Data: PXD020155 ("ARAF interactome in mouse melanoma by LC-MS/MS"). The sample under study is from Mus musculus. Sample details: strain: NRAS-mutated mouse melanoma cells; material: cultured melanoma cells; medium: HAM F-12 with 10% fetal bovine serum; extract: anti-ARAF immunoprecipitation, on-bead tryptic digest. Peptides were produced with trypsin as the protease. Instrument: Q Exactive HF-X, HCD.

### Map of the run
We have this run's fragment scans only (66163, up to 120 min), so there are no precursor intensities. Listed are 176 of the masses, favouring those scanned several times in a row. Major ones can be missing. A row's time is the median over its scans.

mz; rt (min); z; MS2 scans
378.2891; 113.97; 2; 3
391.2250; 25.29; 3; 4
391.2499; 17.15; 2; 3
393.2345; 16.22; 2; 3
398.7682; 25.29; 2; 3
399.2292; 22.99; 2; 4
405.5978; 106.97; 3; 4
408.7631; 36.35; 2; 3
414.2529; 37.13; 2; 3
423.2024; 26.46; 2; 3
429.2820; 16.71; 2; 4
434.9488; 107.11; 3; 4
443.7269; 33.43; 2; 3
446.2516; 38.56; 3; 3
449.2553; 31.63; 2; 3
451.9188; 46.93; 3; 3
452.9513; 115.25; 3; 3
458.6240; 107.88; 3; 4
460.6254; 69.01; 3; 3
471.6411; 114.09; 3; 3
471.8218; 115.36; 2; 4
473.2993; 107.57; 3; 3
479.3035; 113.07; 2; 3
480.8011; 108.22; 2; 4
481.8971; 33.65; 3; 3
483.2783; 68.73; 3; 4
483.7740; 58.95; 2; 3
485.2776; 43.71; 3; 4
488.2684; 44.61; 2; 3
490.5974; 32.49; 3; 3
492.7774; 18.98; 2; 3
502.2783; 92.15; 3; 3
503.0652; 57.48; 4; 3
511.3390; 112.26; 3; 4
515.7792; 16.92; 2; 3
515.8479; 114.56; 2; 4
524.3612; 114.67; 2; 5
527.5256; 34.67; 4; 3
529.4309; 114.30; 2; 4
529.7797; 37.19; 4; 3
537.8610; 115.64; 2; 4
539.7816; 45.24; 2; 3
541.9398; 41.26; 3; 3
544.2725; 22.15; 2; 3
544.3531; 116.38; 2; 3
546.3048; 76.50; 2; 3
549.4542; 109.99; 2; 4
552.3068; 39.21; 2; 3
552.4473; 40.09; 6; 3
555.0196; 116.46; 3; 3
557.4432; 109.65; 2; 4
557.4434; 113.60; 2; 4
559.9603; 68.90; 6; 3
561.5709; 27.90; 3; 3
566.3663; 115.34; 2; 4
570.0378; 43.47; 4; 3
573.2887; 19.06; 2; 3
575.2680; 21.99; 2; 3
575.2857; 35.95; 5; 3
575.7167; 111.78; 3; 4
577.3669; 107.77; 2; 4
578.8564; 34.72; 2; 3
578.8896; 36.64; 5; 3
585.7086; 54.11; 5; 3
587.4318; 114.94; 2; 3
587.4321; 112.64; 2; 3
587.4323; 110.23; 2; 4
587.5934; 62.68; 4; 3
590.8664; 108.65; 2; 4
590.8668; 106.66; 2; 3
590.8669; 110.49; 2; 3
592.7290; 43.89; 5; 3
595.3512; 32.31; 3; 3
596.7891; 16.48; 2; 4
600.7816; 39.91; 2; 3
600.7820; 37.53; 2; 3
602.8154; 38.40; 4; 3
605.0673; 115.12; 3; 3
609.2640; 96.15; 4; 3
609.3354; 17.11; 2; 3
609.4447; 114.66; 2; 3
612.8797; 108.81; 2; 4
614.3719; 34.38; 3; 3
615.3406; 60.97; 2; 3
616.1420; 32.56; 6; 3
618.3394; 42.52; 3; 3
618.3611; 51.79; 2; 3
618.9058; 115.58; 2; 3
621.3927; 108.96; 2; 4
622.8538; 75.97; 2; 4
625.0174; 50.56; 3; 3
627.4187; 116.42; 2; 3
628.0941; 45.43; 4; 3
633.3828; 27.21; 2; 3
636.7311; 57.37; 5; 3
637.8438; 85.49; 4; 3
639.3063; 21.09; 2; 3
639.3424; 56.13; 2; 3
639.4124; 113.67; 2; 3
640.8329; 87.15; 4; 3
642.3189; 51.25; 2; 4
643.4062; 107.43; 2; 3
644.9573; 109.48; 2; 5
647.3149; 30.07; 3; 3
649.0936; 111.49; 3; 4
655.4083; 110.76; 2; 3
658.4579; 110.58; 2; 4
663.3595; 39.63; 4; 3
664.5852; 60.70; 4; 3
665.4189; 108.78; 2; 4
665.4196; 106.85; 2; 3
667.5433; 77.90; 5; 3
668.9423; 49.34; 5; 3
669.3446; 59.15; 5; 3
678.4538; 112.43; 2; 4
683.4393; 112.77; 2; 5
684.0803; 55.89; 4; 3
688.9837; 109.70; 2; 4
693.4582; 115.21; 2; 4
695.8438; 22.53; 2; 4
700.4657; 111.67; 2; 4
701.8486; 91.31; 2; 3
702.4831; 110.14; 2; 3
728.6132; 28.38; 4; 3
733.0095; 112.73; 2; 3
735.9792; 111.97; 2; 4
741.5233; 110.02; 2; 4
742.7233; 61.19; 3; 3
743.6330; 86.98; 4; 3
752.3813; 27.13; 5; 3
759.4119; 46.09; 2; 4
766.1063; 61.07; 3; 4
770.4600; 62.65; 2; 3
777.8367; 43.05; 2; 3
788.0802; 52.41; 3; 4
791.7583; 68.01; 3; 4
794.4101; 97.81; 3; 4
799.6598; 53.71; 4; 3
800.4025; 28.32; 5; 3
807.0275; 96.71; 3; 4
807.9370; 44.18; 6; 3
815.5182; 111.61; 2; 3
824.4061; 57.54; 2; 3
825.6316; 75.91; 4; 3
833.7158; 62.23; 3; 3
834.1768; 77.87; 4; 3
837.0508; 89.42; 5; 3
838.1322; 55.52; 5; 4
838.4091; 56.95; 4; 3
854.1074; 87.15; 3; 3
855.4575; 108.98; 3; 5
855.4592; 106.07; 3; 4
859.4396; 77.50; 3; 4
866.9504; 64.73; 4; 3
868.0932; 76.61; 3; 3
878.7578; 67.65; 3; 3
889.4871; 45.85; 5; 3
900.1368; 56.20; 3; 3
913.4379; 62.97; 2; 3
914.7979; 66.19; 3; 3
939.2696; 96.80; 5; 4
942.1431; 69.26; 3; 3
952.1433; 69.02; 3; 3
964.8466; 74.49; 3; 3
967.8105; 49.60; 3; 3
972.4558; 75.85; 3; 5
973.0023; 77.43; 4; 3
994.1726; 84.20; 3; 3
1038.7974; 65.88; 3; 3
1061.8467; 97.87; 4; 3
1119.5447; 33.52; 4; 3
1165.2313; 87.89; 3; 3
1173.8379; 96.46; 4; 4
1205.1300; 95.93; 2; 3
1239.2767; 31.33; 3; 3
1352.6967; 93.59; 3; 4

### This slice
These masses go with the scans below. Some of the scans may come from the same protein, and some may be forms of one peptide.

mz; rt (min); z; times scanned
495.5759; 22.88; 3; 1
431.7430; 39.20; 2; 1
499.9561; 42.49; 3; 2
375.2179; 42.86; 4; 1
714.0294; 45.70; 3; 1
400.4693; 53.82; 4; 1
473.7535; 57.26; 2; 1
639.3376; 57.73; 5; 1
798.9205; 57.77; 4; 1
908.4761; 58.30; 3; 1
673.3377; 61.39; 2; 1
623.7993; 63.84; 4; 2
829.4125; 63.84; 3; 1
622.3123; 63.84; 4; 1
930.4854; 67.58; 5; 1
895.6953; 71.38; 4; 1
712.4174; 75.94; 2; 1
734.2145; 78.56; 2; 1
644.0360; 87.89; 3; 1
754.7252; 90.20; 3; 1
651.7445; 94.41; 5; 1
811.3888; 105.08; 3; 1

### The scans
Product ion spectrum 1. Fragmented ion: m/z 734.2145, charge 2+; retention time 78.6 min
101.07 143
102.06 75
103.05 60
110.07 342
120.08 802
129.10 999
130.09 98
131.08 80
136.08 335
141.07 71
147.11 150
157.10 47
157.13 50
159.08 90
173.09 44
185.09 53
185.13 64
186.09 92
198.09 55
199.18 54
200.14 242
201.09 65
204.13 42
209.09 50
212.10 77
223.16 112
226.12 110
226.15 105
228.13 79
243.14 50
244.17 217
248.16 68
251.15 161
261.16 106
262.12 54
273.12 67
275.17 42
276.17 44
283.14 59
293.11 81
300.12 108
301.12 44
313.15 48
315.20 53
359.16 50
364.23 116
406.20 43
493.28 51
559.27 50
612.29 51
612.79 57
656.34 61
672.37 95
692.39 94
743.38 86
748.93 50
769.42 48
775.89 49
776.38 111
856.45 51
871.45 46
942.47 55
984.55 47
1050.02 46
Ion assignments: none made
Peptide call: unassigned

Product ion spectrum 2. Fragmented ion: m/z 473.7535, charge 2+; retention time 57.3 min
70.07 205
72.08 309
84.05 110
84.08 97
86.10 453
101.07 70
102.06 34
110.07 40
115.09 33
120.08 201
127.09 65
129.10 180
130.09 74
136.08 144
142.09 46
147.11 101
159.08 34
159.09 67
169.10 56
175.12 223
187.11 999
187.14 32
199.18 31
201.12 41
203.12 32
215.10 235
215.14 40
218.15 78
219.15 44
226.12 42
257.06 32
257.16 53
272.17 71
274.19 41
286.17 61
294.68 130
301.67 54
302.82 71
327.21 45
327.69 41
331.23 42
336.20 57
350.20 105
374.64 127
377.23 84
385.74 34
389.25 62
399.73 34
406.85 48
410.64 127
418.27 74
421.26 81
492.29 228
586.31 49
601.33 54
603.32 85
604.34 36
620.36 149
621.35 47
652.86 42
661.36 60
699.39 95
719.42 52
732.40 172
Ion assignments: 147.11 y1, 218.15 y2, 331.23 y3, 418.27 y4, 604.34 y5, 661.36 y6, 732.40 y7, 215.10 b2, 129.10 y1-H2O, 130.09 y1-NH3, 201.12 y2-NH3, 187.11 a2, 72.08 imm V, 84.08 imm K-NH3, 86.10 imm L/I, 159.09 imm W
Peptide call: DVAGWSLAK (firm, 99%)
Protein: Microtubule cross-linking factor 2 (Mtcl2, E1U8D0)
Likely co-fragmented peptide: LGRFPQVQAFVR (3+), giving 175.12 y1, 274.19 y2, 327.21 b3, 421.26 y3, 492.29 y4, 699.39 b6, 719.42 y6

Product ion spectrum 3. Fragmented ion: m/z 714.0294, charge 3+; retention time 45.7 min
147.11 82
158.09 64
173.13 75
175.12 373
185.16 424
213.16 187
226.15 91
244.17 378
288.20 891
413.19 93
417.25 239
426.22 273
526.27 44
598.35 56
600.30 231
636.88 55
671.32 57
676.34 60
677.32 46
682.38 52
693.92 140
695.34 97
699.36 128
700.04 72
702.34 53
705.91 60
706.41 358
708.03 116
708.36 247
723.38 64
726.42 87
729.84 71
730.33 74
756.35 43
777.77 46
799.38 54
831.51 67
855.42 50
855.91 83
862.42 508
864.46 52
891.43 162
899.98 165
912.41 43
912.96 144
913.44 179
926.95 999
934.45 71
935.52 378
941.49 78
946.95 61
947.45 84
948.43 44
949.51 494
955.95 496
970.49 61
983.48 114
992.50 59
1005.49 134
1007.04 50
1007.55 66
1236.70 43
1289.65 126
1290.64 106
Ion assignments: 175.12 y1, 288.20 y2, 417.25 y3, 695.34 y5, 426.22 y6^2+, 729.84 y11^2+, 600.30 y14^3+, 676.34 y16^3+, 213.16 b2, 1289.65 b11, 723.38 b12^2+, 862.42 b14^2+, 926.95 b15^2+, 983.48 b16^2+, 158.09 y1-NH3, 677.32 y5-H2O, 855.42 y13-H2O^2+, 855.91 y13-NH3^2+, 891.43 y14-NH3^2+, 955.95 y15-NH3^2+, 1005.49 y16-NH3^2+, 185.16 a2, 708.03 precursor-H2O^3+, 708.36 precursor-H2O^3+ 13C
Peptide call: LVEAIRTNYNDRYDEIR (good, 90%)
Protein: Large ribosomal subunit protein eL8 (Rpl7a, P12970)

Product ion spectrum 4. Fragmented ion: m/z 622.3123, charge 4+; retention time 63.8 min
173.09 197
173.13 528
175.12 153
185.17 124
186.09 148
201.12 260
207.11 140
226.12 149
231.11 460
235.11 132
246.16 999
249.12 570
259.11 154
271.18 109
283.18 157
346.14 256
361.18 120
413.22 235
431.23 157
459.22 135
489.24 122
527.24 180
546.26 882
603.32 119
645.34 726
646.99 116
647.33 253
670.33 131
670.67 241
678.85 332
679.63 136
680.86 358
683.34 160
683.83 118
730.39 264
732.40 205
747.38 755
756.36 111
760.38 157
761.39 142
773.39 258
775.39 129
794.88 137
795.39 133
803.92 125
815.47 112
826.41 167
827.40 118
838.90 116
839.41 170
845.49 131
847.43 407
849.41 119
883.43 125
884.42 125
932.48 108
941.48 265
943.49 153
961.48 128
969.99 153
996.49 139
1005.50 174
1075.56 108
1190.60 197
Ion assignments: 175.12 y1, 246.16 y2, 361.18 y3, 489.24 y4, 546.26 y5, 645.34 y6, 773.39 y7, 943.49 y9, 678.85 y13^2+, 747.38 y14^2+, 941.48 y17^2+, 969.99 y18^2+, 646.99 y18^3+, 1005.50 y19^2+, 670.67 y19^3+, 775.39 b8, 756.36 y7-NH3, 670.33 y13-NH3^2+, 847.43 y15-H2O^2+, 932.48 y17-H2O^2+, 961.48 y18-NH3^2+, 996.49 y19-H2O^2+, 259.11 b2-H2O, 346.14 b3-H2O, 459.22 b4-H2O, 249.12 a2, 173.13 internal SL-CO, 201.12 internal SL, 207.11 internal FS-CO, 235.11 internal FS
Peptide call: EFSLAGGIW[Dioxidation]HGRAEGLQVGQDAR (good, 85%)
Protein: Isoform 2 of Ataxin-2-like protein (Atxn2l, Q7TQH0-2) (or a close relative)

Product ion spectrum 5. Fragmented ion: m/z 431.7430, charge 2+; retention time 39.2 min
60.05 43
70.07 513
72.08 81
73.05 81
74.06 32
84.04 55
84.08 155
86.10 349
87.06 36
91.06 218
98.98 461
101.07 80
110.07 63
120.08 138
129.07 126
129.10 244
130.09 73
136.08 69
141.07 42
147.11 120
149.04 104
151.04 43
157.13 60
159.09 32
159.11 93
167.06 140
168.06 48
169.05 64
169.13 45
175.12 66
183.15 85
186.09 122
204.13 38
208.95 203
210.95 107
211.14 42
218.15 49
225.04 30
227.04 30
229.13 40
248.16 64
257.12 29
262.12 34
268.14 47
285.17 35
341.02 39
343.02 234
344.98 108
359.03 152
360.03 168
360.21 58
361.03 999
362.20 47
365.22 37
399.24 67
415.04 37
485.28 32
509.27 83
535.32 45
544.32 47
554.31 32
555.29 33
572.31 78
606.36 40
Ion assignments: 147.11 y1, 218.15 y2, 365.22 y3, 535.32 y5, 606.36 y6, 129.07 b2, 186.09 b3, 257.12 b4, 129.10 y1-H2O, 130.09 y1-NH3, 101.07 a2, 229.13 a4, 84.08 imm K-NH3, 86.10 imm L/I, 120.08 imm F
Peptide call: AGGAAGLFAK (firm, 99%)
Protein: Bridging integrator 2 (Bin2, D3Z6Q9)
Likely co-fragmented peptide: QRISSPLFNTK (3+), giving 248.16 y2, 285.17 b2, 362.20 y3, 485.28 b4, 509.27 y4, 572.31 b5

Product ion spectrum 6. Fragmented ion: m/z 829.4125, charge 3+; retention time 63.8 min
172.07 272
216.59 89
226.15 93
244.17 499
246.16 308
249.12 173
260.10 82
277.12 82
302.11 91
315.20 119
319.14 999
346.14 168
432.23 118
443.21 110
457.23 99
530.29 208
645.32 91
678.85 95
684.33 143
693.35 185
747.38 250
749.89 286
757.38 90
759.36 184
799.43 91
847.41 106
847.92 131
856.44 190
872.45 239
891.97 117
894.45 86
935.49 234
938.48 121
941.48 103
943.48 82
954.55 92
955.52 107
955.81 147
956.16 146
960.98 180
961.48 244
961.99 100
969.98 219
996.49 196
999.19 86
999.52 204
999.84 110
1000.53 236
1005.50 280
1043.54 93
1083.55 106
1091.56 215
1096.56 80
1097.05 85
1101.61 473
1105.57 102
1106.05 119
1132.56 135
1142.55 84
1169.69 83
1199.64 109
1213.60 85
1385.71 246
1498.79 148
Ion assignments: 246.16 y2, 645.32 y6, 943.48 y9, 678.85 y13^2+, 747.38 y14^2+, 941.48 y17^2+, 969.98 y18^2+, 1005.50 y19^2+, 1105.57 y21^2+, 277.12 b2, 847.41 y15-H2O^2+, 847.92 y15-NH3^2+, 960.98 y18-H2O^2+, 961.48 y18-NH3^2+, 996.49 y19-H2O^2+, 1096.56 y21-H2O^2+, 1097.05 y21-NH3^2+, 346.14 b3-H2O, 757.38 b8-H2O, 961.99 b18-H2O^2+, 249.12 a2
Peptide call: EFSLAGGIW[Dioxidation]HGRAEGLQVGQDAR (tentative, 40%)
Protein: Isoform 2 of Ataxin-2-like protein (Atxn2l, Q7TQH0-2) (or a close relative), if the peptide is right

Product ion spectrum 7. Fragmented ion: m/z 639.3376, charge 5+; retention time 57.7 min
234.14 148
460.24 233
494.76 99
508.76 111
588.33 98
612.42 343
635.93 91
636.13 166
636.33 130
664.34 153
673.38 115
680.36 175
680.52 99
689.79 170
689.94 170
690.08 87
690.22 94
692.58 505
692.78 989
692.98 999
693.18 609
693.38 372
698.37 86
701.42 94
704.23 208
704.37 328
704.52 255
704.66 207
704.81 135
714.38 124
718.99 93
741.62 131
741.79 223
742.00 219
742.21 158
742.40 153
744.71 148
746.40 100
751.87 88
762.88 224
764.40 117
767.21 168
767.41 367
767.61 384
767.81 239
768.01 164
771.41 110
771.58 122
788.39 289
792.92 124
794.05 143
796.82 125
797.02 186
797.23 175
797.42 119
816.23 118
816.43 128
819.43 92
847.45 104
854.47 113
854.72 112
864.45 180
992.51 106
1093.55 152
Ion assignments: 234.14 y2, 460.24 y4, 588.33 y5, 701.42 y6, 714.38 y12^2+, 762.88 b13^2+, 819.43 b14^2+, 744.71 b19^3+, 1093.55 b9-NH3, 635.93 precursor-NH3^5+, 636.13 precursor-NH3^5+ 13C, 636.33 precursor-NH3^5+ 13C2
Peptide call: KDRKPLQEDDVAEIQHAEEFLIKPESK (good, 90%)
Protein: H/ACA ribonucleoprotein complex subunit DKC1 (Dkc1, Q9ESX5)

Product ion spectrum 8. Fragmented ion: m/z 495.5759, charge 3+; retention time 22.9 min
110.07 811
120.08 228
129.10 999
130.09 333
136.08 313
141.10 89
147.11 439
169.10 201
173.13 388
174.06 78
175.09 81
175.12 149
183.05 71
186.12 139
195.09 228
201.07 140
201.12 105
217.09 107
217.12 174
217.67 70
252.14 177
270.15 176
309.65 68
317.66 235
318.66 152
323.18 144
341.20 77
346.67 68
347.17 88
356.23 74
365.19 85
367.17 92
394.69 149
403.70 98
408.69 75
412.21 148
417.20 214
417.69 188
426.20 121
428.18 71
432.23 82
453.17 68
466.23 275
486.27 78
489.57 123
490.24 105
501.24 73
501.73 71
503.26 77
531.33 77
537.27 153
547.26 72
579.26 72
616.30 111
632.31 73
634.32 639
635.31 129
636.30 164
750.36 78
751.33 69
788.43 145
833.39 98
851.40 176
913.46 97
Ion assignments: 147.11 y1, 365.19 y2, 466.23 y3, 537.27 y4, 634.32 y5, 317.66 y5^2+, 195.09 b2, 323.18 b3, 636.30 b6, 318.66 b6^2+, 750.36 b7, 851.40 b8, 426.20 b8^2+, 129.10 y1-H2O, 130.09 y1-NH3, 347.17 y2-H2O, 616.30 y5-H2O, 503.26 b5-H2O, 252.14 b5-H2O^2+, 309.65 b6-H2O^2+, 367.17 b7-NH3^2+, 833.39 b8-H2O, 417.20 b8-H2O^2+, 417.69 b8-NH3^2+, 501.24 b10-H2O^2+, 501.73 b10-NH3^2+, 489.57 precursor-H2O^3+, 141.10 internal PA-CO, 169.10 internal PA, 186.12 internal GK, 270.15 internal TPA, 428.18 internal PTDN, 110.07 imm H
Peptide call: HGKPTDNTPATW[Dioxidation]K (good, 90%)
Protein: H/ACA ribonucleoprotein complex subunit DKC1 (Dkc1, Q9ESX5)

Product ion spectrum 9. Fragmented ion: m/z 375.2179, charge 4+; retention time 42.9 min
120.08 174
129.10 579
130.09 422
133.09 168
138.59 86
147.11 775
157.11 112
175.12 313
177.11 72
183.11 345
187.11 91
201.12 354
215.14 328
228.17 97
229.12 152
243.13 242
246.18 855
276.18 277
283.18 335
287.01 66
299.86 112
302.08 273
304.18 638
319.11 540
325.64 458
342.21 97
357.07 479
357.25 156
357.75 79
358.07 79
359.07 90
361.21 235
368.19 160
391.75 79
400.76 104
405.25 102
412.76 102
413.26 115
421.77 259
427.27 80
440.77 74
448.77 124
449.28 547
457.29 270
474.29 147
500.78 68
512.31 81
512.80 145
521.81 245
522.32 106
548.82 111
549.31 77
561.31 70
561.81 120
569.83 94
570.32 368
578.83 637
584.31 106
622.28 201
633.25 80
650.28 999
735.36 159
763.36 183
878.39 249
Ion assignments: 175.12 y1, 357.25 y5^2+, 421.77 y6^2+, 457.29 y7^2+, 521.81 y8^2+, 578.83 y9^2+, 243.13 b2, 342.21 b3, 157.11 y1-H2O, 412.76 y6-H2O^2+, 413.26 y6-NH3^2+, 448.77 y7-NH3^2+, 512.80 y8-H2O^2+, 569.83 y9-H2O^2+, 570.32 y9-NH3^2+, 215.14 a2
Peptide call: LEVNEAELLRRR (firm, 99%)
Protein: Caveolae-associated protein 1 (Cavin1, O54724)

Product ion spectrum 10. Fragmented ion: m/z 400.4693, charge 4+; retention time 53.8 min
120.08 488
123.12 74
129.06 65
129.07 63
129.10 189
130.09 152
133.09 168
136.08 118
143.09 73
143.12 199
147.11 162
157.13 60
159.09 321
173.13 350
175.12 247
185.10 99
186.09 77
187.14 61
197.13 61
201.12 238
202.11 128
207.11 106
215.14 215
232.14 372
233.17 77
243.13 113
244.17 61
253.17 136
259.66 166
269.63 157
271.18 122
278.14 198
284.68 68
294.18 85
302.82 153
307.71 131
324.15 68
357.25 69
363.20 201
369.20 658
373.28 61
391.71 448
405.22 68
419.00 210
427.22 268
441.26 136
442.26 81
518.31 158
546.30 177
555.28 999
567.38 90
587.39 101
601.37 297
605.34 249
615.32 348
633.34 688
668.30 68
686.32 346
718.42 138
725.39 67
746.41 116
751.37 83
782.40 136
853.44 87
Ion assignments: 175.12 y1, 232.14 y2, 369.20 y3, 185.10 y3^2+, 555.28 y4, 278.14 y4^2+, 725.39 y6, 363.20 y6^2+, 782.40 y7, 391.71 y7^2+, 853.44 y8, 427.22 y8^2+, 546.30 b4, 633.34 b5, 746.41 b6, 269.63 y4-NH3^2+, 253.17 b2-NH3, 615.32 b5-H2O, 518.31 a4, 605.34 a5, 718.42 a6, 129.07 internal AG, 173.13 internal SL-CO, 186.09 internal AGG, 201.12 internal SL, 324.15 internal WH, 120.08 imm F, 159.09 imm W
Peptide call: IREFSLAGGIWHGR (firm, 99%)
Protein: Isoform 2 of Ataxin-2-like protein (Atxn2l, Q7TQH0-2) (or a close relative)

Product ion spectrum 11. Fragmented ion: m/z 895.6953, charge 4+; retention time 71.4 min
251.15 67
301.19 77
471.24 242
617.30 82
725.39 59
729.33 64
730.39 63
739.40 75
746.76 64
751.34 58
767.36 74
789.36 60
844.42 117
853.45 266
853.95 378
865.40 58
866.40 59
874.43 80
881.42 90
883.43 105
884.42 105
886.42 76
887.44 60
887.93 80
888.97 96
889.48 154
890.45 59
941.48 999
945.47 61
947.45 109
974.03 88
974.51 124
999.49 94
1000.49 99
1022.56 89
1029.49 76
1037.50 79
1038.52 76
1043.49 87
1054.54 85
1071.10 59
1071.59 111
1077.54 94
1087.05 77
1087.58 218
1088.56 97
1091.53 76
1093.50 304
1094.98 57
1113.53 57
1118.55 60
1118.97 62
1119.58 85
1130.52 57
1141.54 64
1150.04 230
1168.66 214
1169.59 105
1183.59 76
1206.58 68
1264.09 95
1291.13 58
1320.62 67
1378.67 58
Ion assignments: 739.40 y6, 853.45 y15^2+, 888.97 y16^2+, 974.03 y18^2+, 1038.52 y19^2+, 1087.05 y20^2+, 789.36 b7, 886.42 b8, 999.49 b9, 1118.55 b21^2+, 947.45 b26^3+, 1000.49 y8-NH3, 1113.53 y9-NH3, 1169.59 y10-H2O, 853.95 y15^2+ 13C
Peptide call: LTDSKEDPIYDEPEGLAPAPPRGLYDLPQEPR isolated at M+1 (fair, 65%)
Protein: Docking protein 1 (Dok1, P97465), if the peptide is right

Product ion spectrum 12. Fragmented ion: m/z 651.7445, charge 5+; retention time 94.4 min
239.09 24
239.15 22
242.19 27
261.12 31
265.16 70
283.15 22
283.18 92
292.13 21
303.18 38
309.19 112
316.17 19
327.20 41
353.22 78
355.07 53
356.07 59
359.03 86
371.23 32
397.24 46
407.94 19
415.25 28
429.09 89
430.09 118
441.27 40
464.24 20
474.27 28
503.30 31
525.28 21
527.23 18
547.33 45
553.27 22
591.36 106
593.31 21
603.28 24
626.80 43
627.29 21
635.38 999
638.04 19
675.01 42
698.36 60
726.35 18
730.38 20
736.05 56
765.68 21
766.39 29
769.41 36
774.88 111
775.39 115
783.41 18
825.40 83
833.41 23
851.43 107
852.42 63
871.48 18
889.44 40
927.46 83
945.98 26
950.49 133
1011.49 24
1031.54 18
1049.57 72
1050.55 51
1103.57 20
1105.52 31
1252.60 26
Ion assignments: 1105.52 y10, 553.27 y10^2+, 1252.60 y11, 626.80 y11^2+, 726.35 y13^2+, 774.88 y14^2+, 825.40 y15^2+, 889.44 y16^2+, 945.98 y17^2+, 698.36 y19^3+, 1103.57 y20^2+, 736.05 y20^3+, 851.43 b8, 950.49 b9, 1049.57 b10, 525.28 b10^2+, 261.12 y2-NH3, 833.41 b8-H2O, 1031.54 b10-H2O, 309.19 internal KTP-H2O, 316.17 internal LAM, 327.20 internal KTP, 441.27 internal EVVL, 474.27 internal MLKT, 775.39 y14^2+ 13C
Peptide call: ALTGHLEEVVLAMLKTPAQFDADELRGAMK (good, 90%)
Protein: Annexin A1 (Anxa1, P10107)

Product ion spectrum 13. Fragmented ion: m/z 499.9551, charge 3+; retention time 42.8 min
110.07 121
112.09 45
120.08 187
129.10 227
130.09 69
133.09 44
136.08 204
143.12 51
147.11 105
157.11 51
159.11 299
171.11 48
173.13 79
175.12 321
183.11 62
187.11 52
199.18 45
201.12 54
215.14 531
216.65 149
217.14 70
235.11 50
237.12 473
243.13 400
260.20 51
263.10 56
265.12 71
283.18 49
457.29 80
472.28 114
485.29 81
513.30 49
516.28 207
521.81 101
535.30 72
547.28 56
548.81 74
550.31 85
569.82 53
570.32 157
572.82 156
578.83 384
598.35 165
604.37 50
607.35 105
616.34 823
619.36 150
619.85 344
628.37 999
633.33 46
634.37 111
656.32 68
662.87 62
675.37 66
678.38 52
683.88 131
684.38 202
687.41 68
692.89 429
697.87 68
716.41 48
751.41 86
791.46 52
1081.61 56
The same neutral mass as scan 9, at another charge and at about the same time. The peaks in common include scan 9's b2, y1, y7^2+, y8^2+ and y9^2+.
Ion assignments: 175.12 y1, 457.29 y7^2+, 521.81 y8^2+, 578.83 y9^2+, 628.37 y10^2+, 692.89 y11^2+, 243.13 b2, 656.32 b6, 157.11 y1-H2O, 513.30 y8-NH3^2+, 569.82 y9-H2O^2+, 570.32 y9-NH3^2+, 619.36 y10-H2O^2+, 619.85 y10-NH3^2+, 683.88 y11-H2O^2+, 684.38 y11-NH3^2+, 215.14 a2, 112.09 imm R-NH3
Peptide call: LEVNEAELLRRR (firm, 99%)
Protein: Caveolae-associated protein 1 (Cavin1, O54724)

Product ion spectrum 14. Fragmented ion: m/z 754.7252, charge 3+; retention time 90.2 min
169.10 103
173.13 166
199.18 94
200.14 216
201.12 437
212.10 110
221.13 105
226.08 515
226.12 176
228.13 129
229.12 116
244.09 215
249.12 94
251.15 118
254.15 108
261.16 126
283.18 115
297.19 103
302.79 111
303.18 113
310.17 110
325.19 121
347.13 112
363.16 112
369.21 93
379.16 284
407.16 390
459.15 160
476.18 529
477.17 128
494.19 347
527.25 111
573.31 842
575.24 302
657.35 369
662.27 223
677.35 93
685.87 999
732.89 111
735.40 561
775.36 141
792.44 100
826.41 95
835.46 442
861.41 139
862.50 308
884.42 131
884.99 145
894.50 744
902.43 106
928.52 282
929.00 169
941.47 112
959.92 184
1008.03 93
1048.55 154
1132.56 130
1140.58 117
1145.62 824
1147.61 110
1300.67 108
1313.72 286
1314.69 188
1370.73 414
Ion assignments: 261.16 y3, 862.50 y8, 1048.55 y9, 1145.62 y10, 573.31 y10^2+, 1313.72 y12, 657.35 y12^2+, 1370.73 y13, 685.87 y13^2+, 735.40 y14^2+, 835.46 y16^2+, 884.99 y17^2+, 928.52 y18^2+, 244.09 b2, 407.16 b3, 494.19 b4, 677.35 y13-NH3^2+, 226.08 b2-H2O, 476.18 b4-H2O, 477.17 b4-NH3, 575.24 b5-H2O, 662.27 b6-H2O, 775.36 b7-H2O, 379.16 a3, 169.10 internal PA, 173.13 internal SL-CO, 201.12 internal SL, 226.12 internal GPA, 254.15 internal VGP, 325.19 internal VGPA
Peptide call: [Acetyl]-SNYSVSLVGPAPWGFRLQGGK (firm, 99%)
Protein: PDZ and LIM domain protein 5 (Pdlim5, Q8CI51)

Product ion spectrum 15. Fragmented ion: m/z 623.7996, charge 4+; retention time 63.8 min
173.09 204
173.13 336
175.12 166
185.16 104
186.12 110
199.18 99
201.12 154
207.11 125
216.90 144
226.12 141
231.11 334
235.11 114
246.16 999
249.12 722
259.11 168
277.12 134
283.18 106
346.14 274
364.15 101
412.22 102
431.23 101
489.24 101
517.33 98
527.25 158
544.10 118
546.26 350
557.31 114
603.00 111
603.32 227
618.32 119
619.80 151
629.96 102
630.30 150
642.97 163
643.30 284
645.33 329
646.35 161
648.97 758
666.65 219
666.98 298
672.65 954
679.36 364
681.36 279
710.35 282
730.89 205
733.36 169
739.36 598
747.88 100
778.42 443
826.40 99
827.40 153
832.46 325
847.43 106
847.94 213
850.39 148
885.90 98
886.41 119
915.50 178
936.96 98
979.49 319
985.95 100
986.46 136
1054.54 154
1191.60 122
Ion assignments: 175.12 y1, 246.16 y2, 489.24 y4, 546.26 y5, 645.33 y6, 629.96 y17^3+, 648.97 y18^3+, 672.65 y19^3+, 710.35 y20^3+, 739.36 y21^3+, 277.12 b2, 364.15 b3, 850.39 y15-H2O^2+, 259.11 b2-H2O, 346.14 b3-H2O, 249.12 a2, 173.13 internal SL-CO, 201.12 internal SL, 207.11 internal FS-CO, 235.11 internal FS, 630.30 y17^3+ 13C
Peptide call: EFSLAGGIWHGRAEGLQVGQDAR + a calcium ion in place of two protons (+37.947 Da) (site open) (tentative, 40%)
Protein: Isoform 2 of Ataxin-2-like protein (Atxn2l, Q7TQH0-2) (or a close relative), if the peptide is right

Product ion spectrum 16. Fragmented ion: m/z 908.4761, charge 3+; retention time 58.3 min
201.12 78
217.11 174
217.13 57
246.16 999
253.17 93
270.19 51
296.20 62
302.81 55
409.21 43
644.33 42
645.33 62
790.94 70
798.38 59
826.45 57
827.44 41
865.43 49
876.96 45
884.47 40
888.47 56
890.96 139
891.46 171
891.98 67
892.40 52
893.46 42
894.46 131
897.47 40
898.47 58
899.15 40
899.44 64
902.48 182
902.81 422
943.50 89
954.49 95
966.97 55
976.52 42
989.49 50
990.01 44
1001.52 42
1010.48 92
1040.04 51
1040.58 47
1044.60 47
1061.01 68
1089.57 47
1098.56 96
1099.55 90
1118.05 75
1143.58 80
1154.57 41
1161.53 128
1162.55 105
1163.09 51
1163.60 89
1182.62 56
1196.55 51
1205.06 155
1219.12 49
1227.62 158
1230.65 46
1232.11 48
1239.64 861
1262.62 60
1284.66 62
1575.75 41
Against scan 4, the neutral mass is about 237.19 Da heavier. Shared peaks include that scan's y2, y6 and y9.
Ion assignments: 246.16 y2, 645.33 y6, 943.50 y9, 1143.58 y11, 989.49 y19^2+, 1163.09 y22^2+, 1227.62 y23^2+, 270.19 b2, 1044.60 b10, 1230.65 b11, 790.94 b14^2+, 826.45 b15^2+, 890.96 b16^2+, 1040.04 b19^2+, 1089.57 b20^2+, 1239.64 b23^2+, 888.47 y16-NH3^2+, 1154.57 y22-NH3^2+, 1219.12 y23-NH3^2+, 253.17 b2-NH3, 902.48 precursor-H2O^3+, 902.81 precursor-NH3^3+, 201.12 internal SL, 1163.60 y22^2+ 13C
Peptide call: IREFSLAGGIWHGRAEGLQVGQDAR (good, 90%)
Protein: Isoform 2 of Ataxin-2-like protein (Atxn2l, Q7TQH0-2) (or a close relative)

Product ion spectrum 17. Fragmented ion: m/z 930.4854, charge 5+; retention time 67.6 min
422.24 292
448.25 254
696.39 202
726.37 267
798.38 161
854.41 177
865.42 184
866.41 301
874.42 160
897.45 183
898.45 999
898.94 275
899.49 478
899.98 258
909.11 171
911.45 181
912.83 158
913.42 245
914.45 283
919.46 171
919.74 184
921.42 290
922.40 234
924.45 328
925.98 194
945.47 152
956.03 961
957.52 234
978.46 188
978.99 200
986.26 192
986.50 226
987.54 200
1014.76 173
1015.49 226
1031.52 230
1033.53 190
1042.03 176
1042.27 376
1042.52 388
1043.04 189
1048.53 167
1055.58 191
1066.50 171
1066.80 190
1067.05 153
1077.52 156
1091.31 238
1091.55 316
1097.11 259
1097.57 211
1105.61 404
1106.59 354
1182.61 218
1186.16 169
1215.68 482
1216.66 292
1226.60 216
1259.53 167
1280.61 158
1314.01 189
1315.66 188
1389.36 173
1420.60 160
Ion assignments: none made
Peptide call: no peptide assigned

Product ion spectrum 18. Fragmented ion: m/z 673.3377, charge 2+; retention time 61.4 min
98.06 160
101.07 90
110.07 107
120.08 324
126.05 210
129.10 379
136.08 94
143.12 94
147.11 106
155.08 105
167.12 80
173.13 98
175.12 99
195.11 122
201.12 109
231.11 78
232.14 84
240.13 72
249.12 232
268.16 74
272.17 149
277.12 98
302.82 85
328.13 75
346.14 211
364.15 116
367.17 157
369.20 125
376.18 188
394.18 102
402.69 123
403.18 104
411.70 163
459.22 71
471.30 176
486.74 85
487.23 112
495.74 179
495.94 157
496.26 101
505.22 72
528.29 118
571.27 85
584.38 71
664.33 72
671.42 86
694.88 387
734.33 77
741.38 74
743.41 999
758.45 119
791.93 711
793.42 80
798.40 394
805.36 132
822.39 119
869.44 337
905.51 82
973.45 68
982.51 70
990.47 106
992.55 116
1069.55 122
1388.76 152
Against scan 10, this peptide measures about 253.19 Da lighter. Shared peaks include that scan's y1, y2 and y3.
Ion assignments: 175.12 y1, 232.14 y2, 369.20 y3, 571.27 y4, 741.38 y6, 798.40 y7, 869.44 y8, 1069.55 y10, 277.12 b2, 364.15 b3, 346.14 b3-H2O, 459.22 b4-H2O, 249.12 a2, 664.33 precursor-H2O^2+, 110.07 imm H, 120.08 imm F
Peptide call: EFSLAGGIW[Oxidation]HGR (fair, 75%)
Protein: Isoform 2 of Ataxin-2-like protein (Atxn2l, Q7TQH0-2) (or a close relative), if the peptide is right

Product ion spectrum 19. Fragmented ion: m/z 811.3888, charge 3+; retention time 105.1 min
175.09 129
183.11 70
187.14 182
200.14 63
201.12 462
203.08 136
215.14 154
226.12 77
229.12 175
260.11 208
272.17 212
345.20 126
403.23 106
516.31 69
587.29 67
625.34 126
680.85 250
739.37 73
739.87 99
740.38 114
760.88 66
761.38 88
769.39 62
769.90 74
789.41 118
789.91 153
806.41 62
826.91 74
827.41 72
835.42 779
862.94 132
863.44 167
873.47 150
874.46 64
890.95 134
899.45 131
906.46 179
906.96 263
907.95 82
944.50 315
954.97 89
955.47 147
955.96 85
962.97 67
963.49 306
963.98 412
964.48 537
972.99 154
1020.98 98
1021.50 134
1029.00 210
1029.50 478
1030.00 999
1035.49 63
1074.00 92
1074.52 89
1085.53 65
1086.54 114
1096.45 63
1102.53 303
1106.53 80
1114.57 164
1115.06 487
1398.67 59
Ion assignments: 272.17 y2, 587.29 y4, 680.85 y10^2+, 835.42 y13^2+, 899.45 y14^2+, 972.99 y15^2+, 1074.00 y17^2+, 1102.53 y18^2+, 229.12 b2, 826.91 y13-NH3^2+, 890.95 y14-NH3^2+, 963.98 y15-H2O^2+, 964.48 y15-NH3^2+, 1021.50 y16-H2O^2+, 201.12 a2
Peptide call: DLGSDFQPPDFRDLLEWEPR (good, 90%)
Protein: Microtubule cross-linking factor 2 (Mtcl2, E1U8D0)

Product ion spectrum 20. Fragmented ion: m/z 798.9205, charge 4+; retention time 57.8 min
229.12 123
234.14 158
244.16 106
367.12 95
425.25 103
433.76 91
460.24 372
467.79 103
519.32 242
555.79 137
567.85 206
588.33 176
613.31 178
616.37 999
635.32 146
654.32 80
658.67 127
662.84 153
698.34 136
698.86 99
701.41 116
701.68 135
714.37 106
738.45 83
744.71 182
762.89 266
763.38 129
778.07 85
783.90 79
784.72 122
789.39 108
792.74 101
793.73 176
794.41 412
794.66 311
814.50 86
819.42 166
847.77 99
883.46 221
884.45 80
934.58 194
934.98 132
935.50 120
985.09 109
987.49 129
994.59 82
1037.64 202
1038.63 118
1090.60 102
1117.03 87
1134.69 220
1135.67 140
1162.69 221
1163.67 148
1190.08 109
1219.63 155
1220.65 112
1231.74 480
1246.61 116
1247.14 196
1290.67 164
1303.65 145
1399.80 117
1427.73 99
Same neutral mass as scan 7, in a different charge state and at about the same time. Shared peaks include scan 7's b13^2+, b14^2+, b19^3+, y2, y4, y5, y6 and y12^2+.
Ion assignments: 234.14 y2, 460.24 y4, 588.33 y5, 701.41 y6, 814.50 y7, 1090.60 y9, 1219.63 y10, 1290.67 y11, 1427.73 y12, 714.37 y12^2+, 934.98 y16^2+, 738.45 b6, 433.76 b7^2+, 555.79 b9^2+, 613.31 b10^2+, 662.84 b11^2+, 762.89 b13^2+, 819.42 b14^2+, 883.46 b15^2+, 987.49 b17^2+, 658.67 b17^3+, 701.68 b18^3+, 744.71 b19^3+, 1190.08 b20^2+, 793.73 b20^3+, 1246.61 b21^2+, 425.25 b7-NH3^2+, 654.32 b11-NH3^2+, 794.41 precursor-H2O^4+, 794.66 precursor-NH3^4+
Peptide call: KDRKPLQEDDVAEIQHAEEFLIKPESK (firm, 99%)
Protein: H/ACA ribonucleoprotein complex subunit DKC1 (Dkc1, Q9ESX5)

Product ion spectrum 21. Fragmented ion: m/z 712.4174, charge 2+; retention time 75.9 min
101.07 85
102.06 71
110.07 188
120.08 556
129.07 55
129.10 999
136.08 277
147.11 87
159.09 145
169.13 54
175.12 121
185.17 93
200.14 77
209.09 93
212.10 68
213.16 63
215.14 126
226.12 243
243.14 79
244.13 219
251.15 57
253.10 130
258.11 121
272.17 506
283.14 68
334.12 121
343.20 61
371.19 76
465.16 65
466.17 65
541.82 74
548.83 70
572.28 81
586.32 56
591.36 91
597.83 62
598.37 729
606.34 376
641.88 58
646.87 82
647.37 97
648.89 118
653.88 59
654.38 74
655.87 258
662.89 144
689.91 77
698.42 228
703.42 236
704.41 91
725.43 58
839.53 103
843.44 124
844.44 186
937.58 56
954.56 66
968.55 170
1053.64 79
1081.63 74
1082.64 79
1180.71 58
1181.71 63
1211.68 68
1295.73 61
Ion assignments: 147.11 y1, 937.58 y8, 1081.63 y10, 1180.71 y11, 1295.73 y12, 244.13 b2, 343.20 b3, 129.10 y1-H2O, 226.12 b2-H2O, 703.42 precursor-H2O^2+, 120.08 imm F, 1082.64 y10 13C, 1181.71 y11 13C
Peptide call: KDVGSAAFKIFLK (fair, 65%)
Protein: Sacsin (Sacs, Q9JLC8), if the peptide is right

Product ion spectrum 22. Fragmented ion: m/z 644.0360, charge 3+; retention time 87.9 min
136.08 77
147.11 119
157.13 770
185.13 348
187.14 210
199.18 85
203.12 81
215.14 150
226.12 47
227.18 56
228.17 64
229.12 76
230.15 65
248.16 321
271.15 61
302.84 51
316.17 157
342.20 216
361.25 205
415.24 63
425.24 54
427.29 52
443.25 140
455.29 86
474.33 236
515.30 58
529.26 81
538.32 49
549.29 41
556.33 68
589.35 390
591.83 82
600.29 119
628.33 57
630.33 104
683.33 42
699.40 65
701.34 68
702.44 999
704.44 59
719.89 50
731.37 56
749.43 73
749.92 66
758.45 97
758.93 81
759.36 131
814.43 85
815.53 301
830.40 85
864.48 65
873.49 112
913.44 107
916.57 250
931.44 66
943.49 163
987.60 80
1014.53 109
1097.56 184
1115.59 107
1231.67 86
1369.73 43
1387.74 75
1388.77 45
Ion assignments: 147.11 y1, 248.16 y2, 361.25 y3, 474.33 y4, 589.35 y5, 702.44 y6, 815.53 y7, 916.57 y8, 987.60 y9, 1231.67 y11, 758.45 y14^2+, 873.49 y16^2+, 185.13 b2, 316.17 b3, 415.24 b4, 943.49 b9, 1014.53 b10, 1115.59 b11, 230.15 y2-H2O, 749.43 y14-H2O^2+, 749.92 y14-NH3^2+, 864.48 y16-H2O^2+, 1097.56 b11-H2O, 549.29 b11-H2O^2+, 719.89 b14-H2O^2+, 157.13 a2, 187.14 internal TI-CO, 199.18 internal II-CO, 215.14 internal TI, 227.18 internal II, 228.17 internal VK, 229.12 internal ID, 342.20 internal IID, 443.25 internal TIID, 455.29 internal IIDI
Peptide call: AIMVKGVDEATIIDILTK (firm, 99%)
Protein: Annexin A1 (Anxa1, P10107)

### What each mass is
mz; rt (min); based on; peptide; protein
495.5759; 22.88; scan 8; HGKPTDNTPATW[Dioxidation]K; Dkc1
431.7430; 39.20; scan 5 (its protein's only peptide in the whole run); AGGAAGLFAK; Bin2 (rests on one peptide)
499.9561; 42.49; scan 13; LEVNEAELLRRR; Cavin1
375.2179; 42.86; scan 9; LEVNEAELLRRR; Cavin1
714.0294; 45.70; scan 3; LVEAIRTNYNDRYDEIR; Rpl7a
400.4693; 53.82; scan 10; IREFSLAGGIWHGR; Atxn2l (or a close relative)
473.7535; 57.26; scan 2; DVAGWSLAK; Mtcl2
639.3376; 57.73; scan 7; KDRKPLQEDDVAEIQHAEEFLIKPESK; Dkc1
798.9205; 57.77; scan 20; KDRKPLQEDDVAEIQHAEEFLIKPESK; Dkc1
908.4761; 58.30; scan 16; IREFSLAGGIWHGRAEGLQVGQDAR; Atxn2l (or a close relative)
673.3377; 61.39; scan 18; EFSLAGGIW[Oxidation]HGR (uncertain); Atxn2l (or a close relative), if the peptide is right
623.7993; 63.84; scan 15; EFSLAGGIWHGRAEGLQVGQDAR, carrying a calcium ion in place of two protons (+37.947 Da) at an undetermined site (only a guess); Atxn2l (or a close relative), if the peptide is right
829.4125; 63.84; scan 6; EFSLAGGIW[Dioxidation]HGRAEGLQVGQDAR (only a guess); Atxn2l (or a close relative), if the peptide is right
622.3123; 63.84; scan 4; EFSLAGGIW[Dioxidation]HGRAEGLQVGQDAR; Atxn2l (or a close relative)
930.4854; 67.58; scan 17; unknown; -
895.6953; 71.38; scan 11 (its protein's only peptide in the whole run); LTDSKEDPIYDEPEGLAPAPPRGLYDLPQEPR isolated at M+1 (uncertain); Dok1, if the peptide is right (rests on one peptide)
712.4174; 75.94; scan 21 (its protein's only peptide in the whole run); KDVGSAAFKIFLK (uncertain); Sacs, if the peptide is right (rests on one peptide)
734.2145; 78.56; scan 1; unknown; -
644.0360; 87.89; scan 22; AIMVKGVDEATIIDILTK; Anxa1
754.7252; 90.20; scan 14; [Acetyl]-SNYSVSLVGPAPWGFRLQGGK; Pdlim5
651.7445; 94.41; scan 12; ALTGHLEEVVLAMLKTPAQFDADELRGAMK; Anxa1
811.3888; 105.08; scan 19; DLGSDFQPPDFRDLLEWEPR; Mtcl2

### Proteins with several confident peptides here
- Scans 2 and 19: 2 peptides of Microtubule cross-linking factor 2 (Mtcl2, E1U8D0). These scans cover residues 39-47 and 762-781 of its 1654 residues.
- Scans 4, 10 and 16: 3 peptides of Isoform 2 of Ataxin-2-like protein (Atxn2l, Q7TQH0-2). These scans cover residues 1045-1069 of its 1074 residues. Each could also come from a close relative. Scans 6, 15 and 18 may belong here too.
- Scans 7, 8 and 20: 2 peptides of H/ACA ribonucleoprotein complex subunit DKC1 (Dkc1, Q9ESX5). These scans cover residues 17-43 and 401-413 of its 509 residues.
- Scans 12 and 22: 2 peptides of Annexin A1 (Anxa1, P10107). These scans cover residues 54-71 and 99-128 of its 346 residues.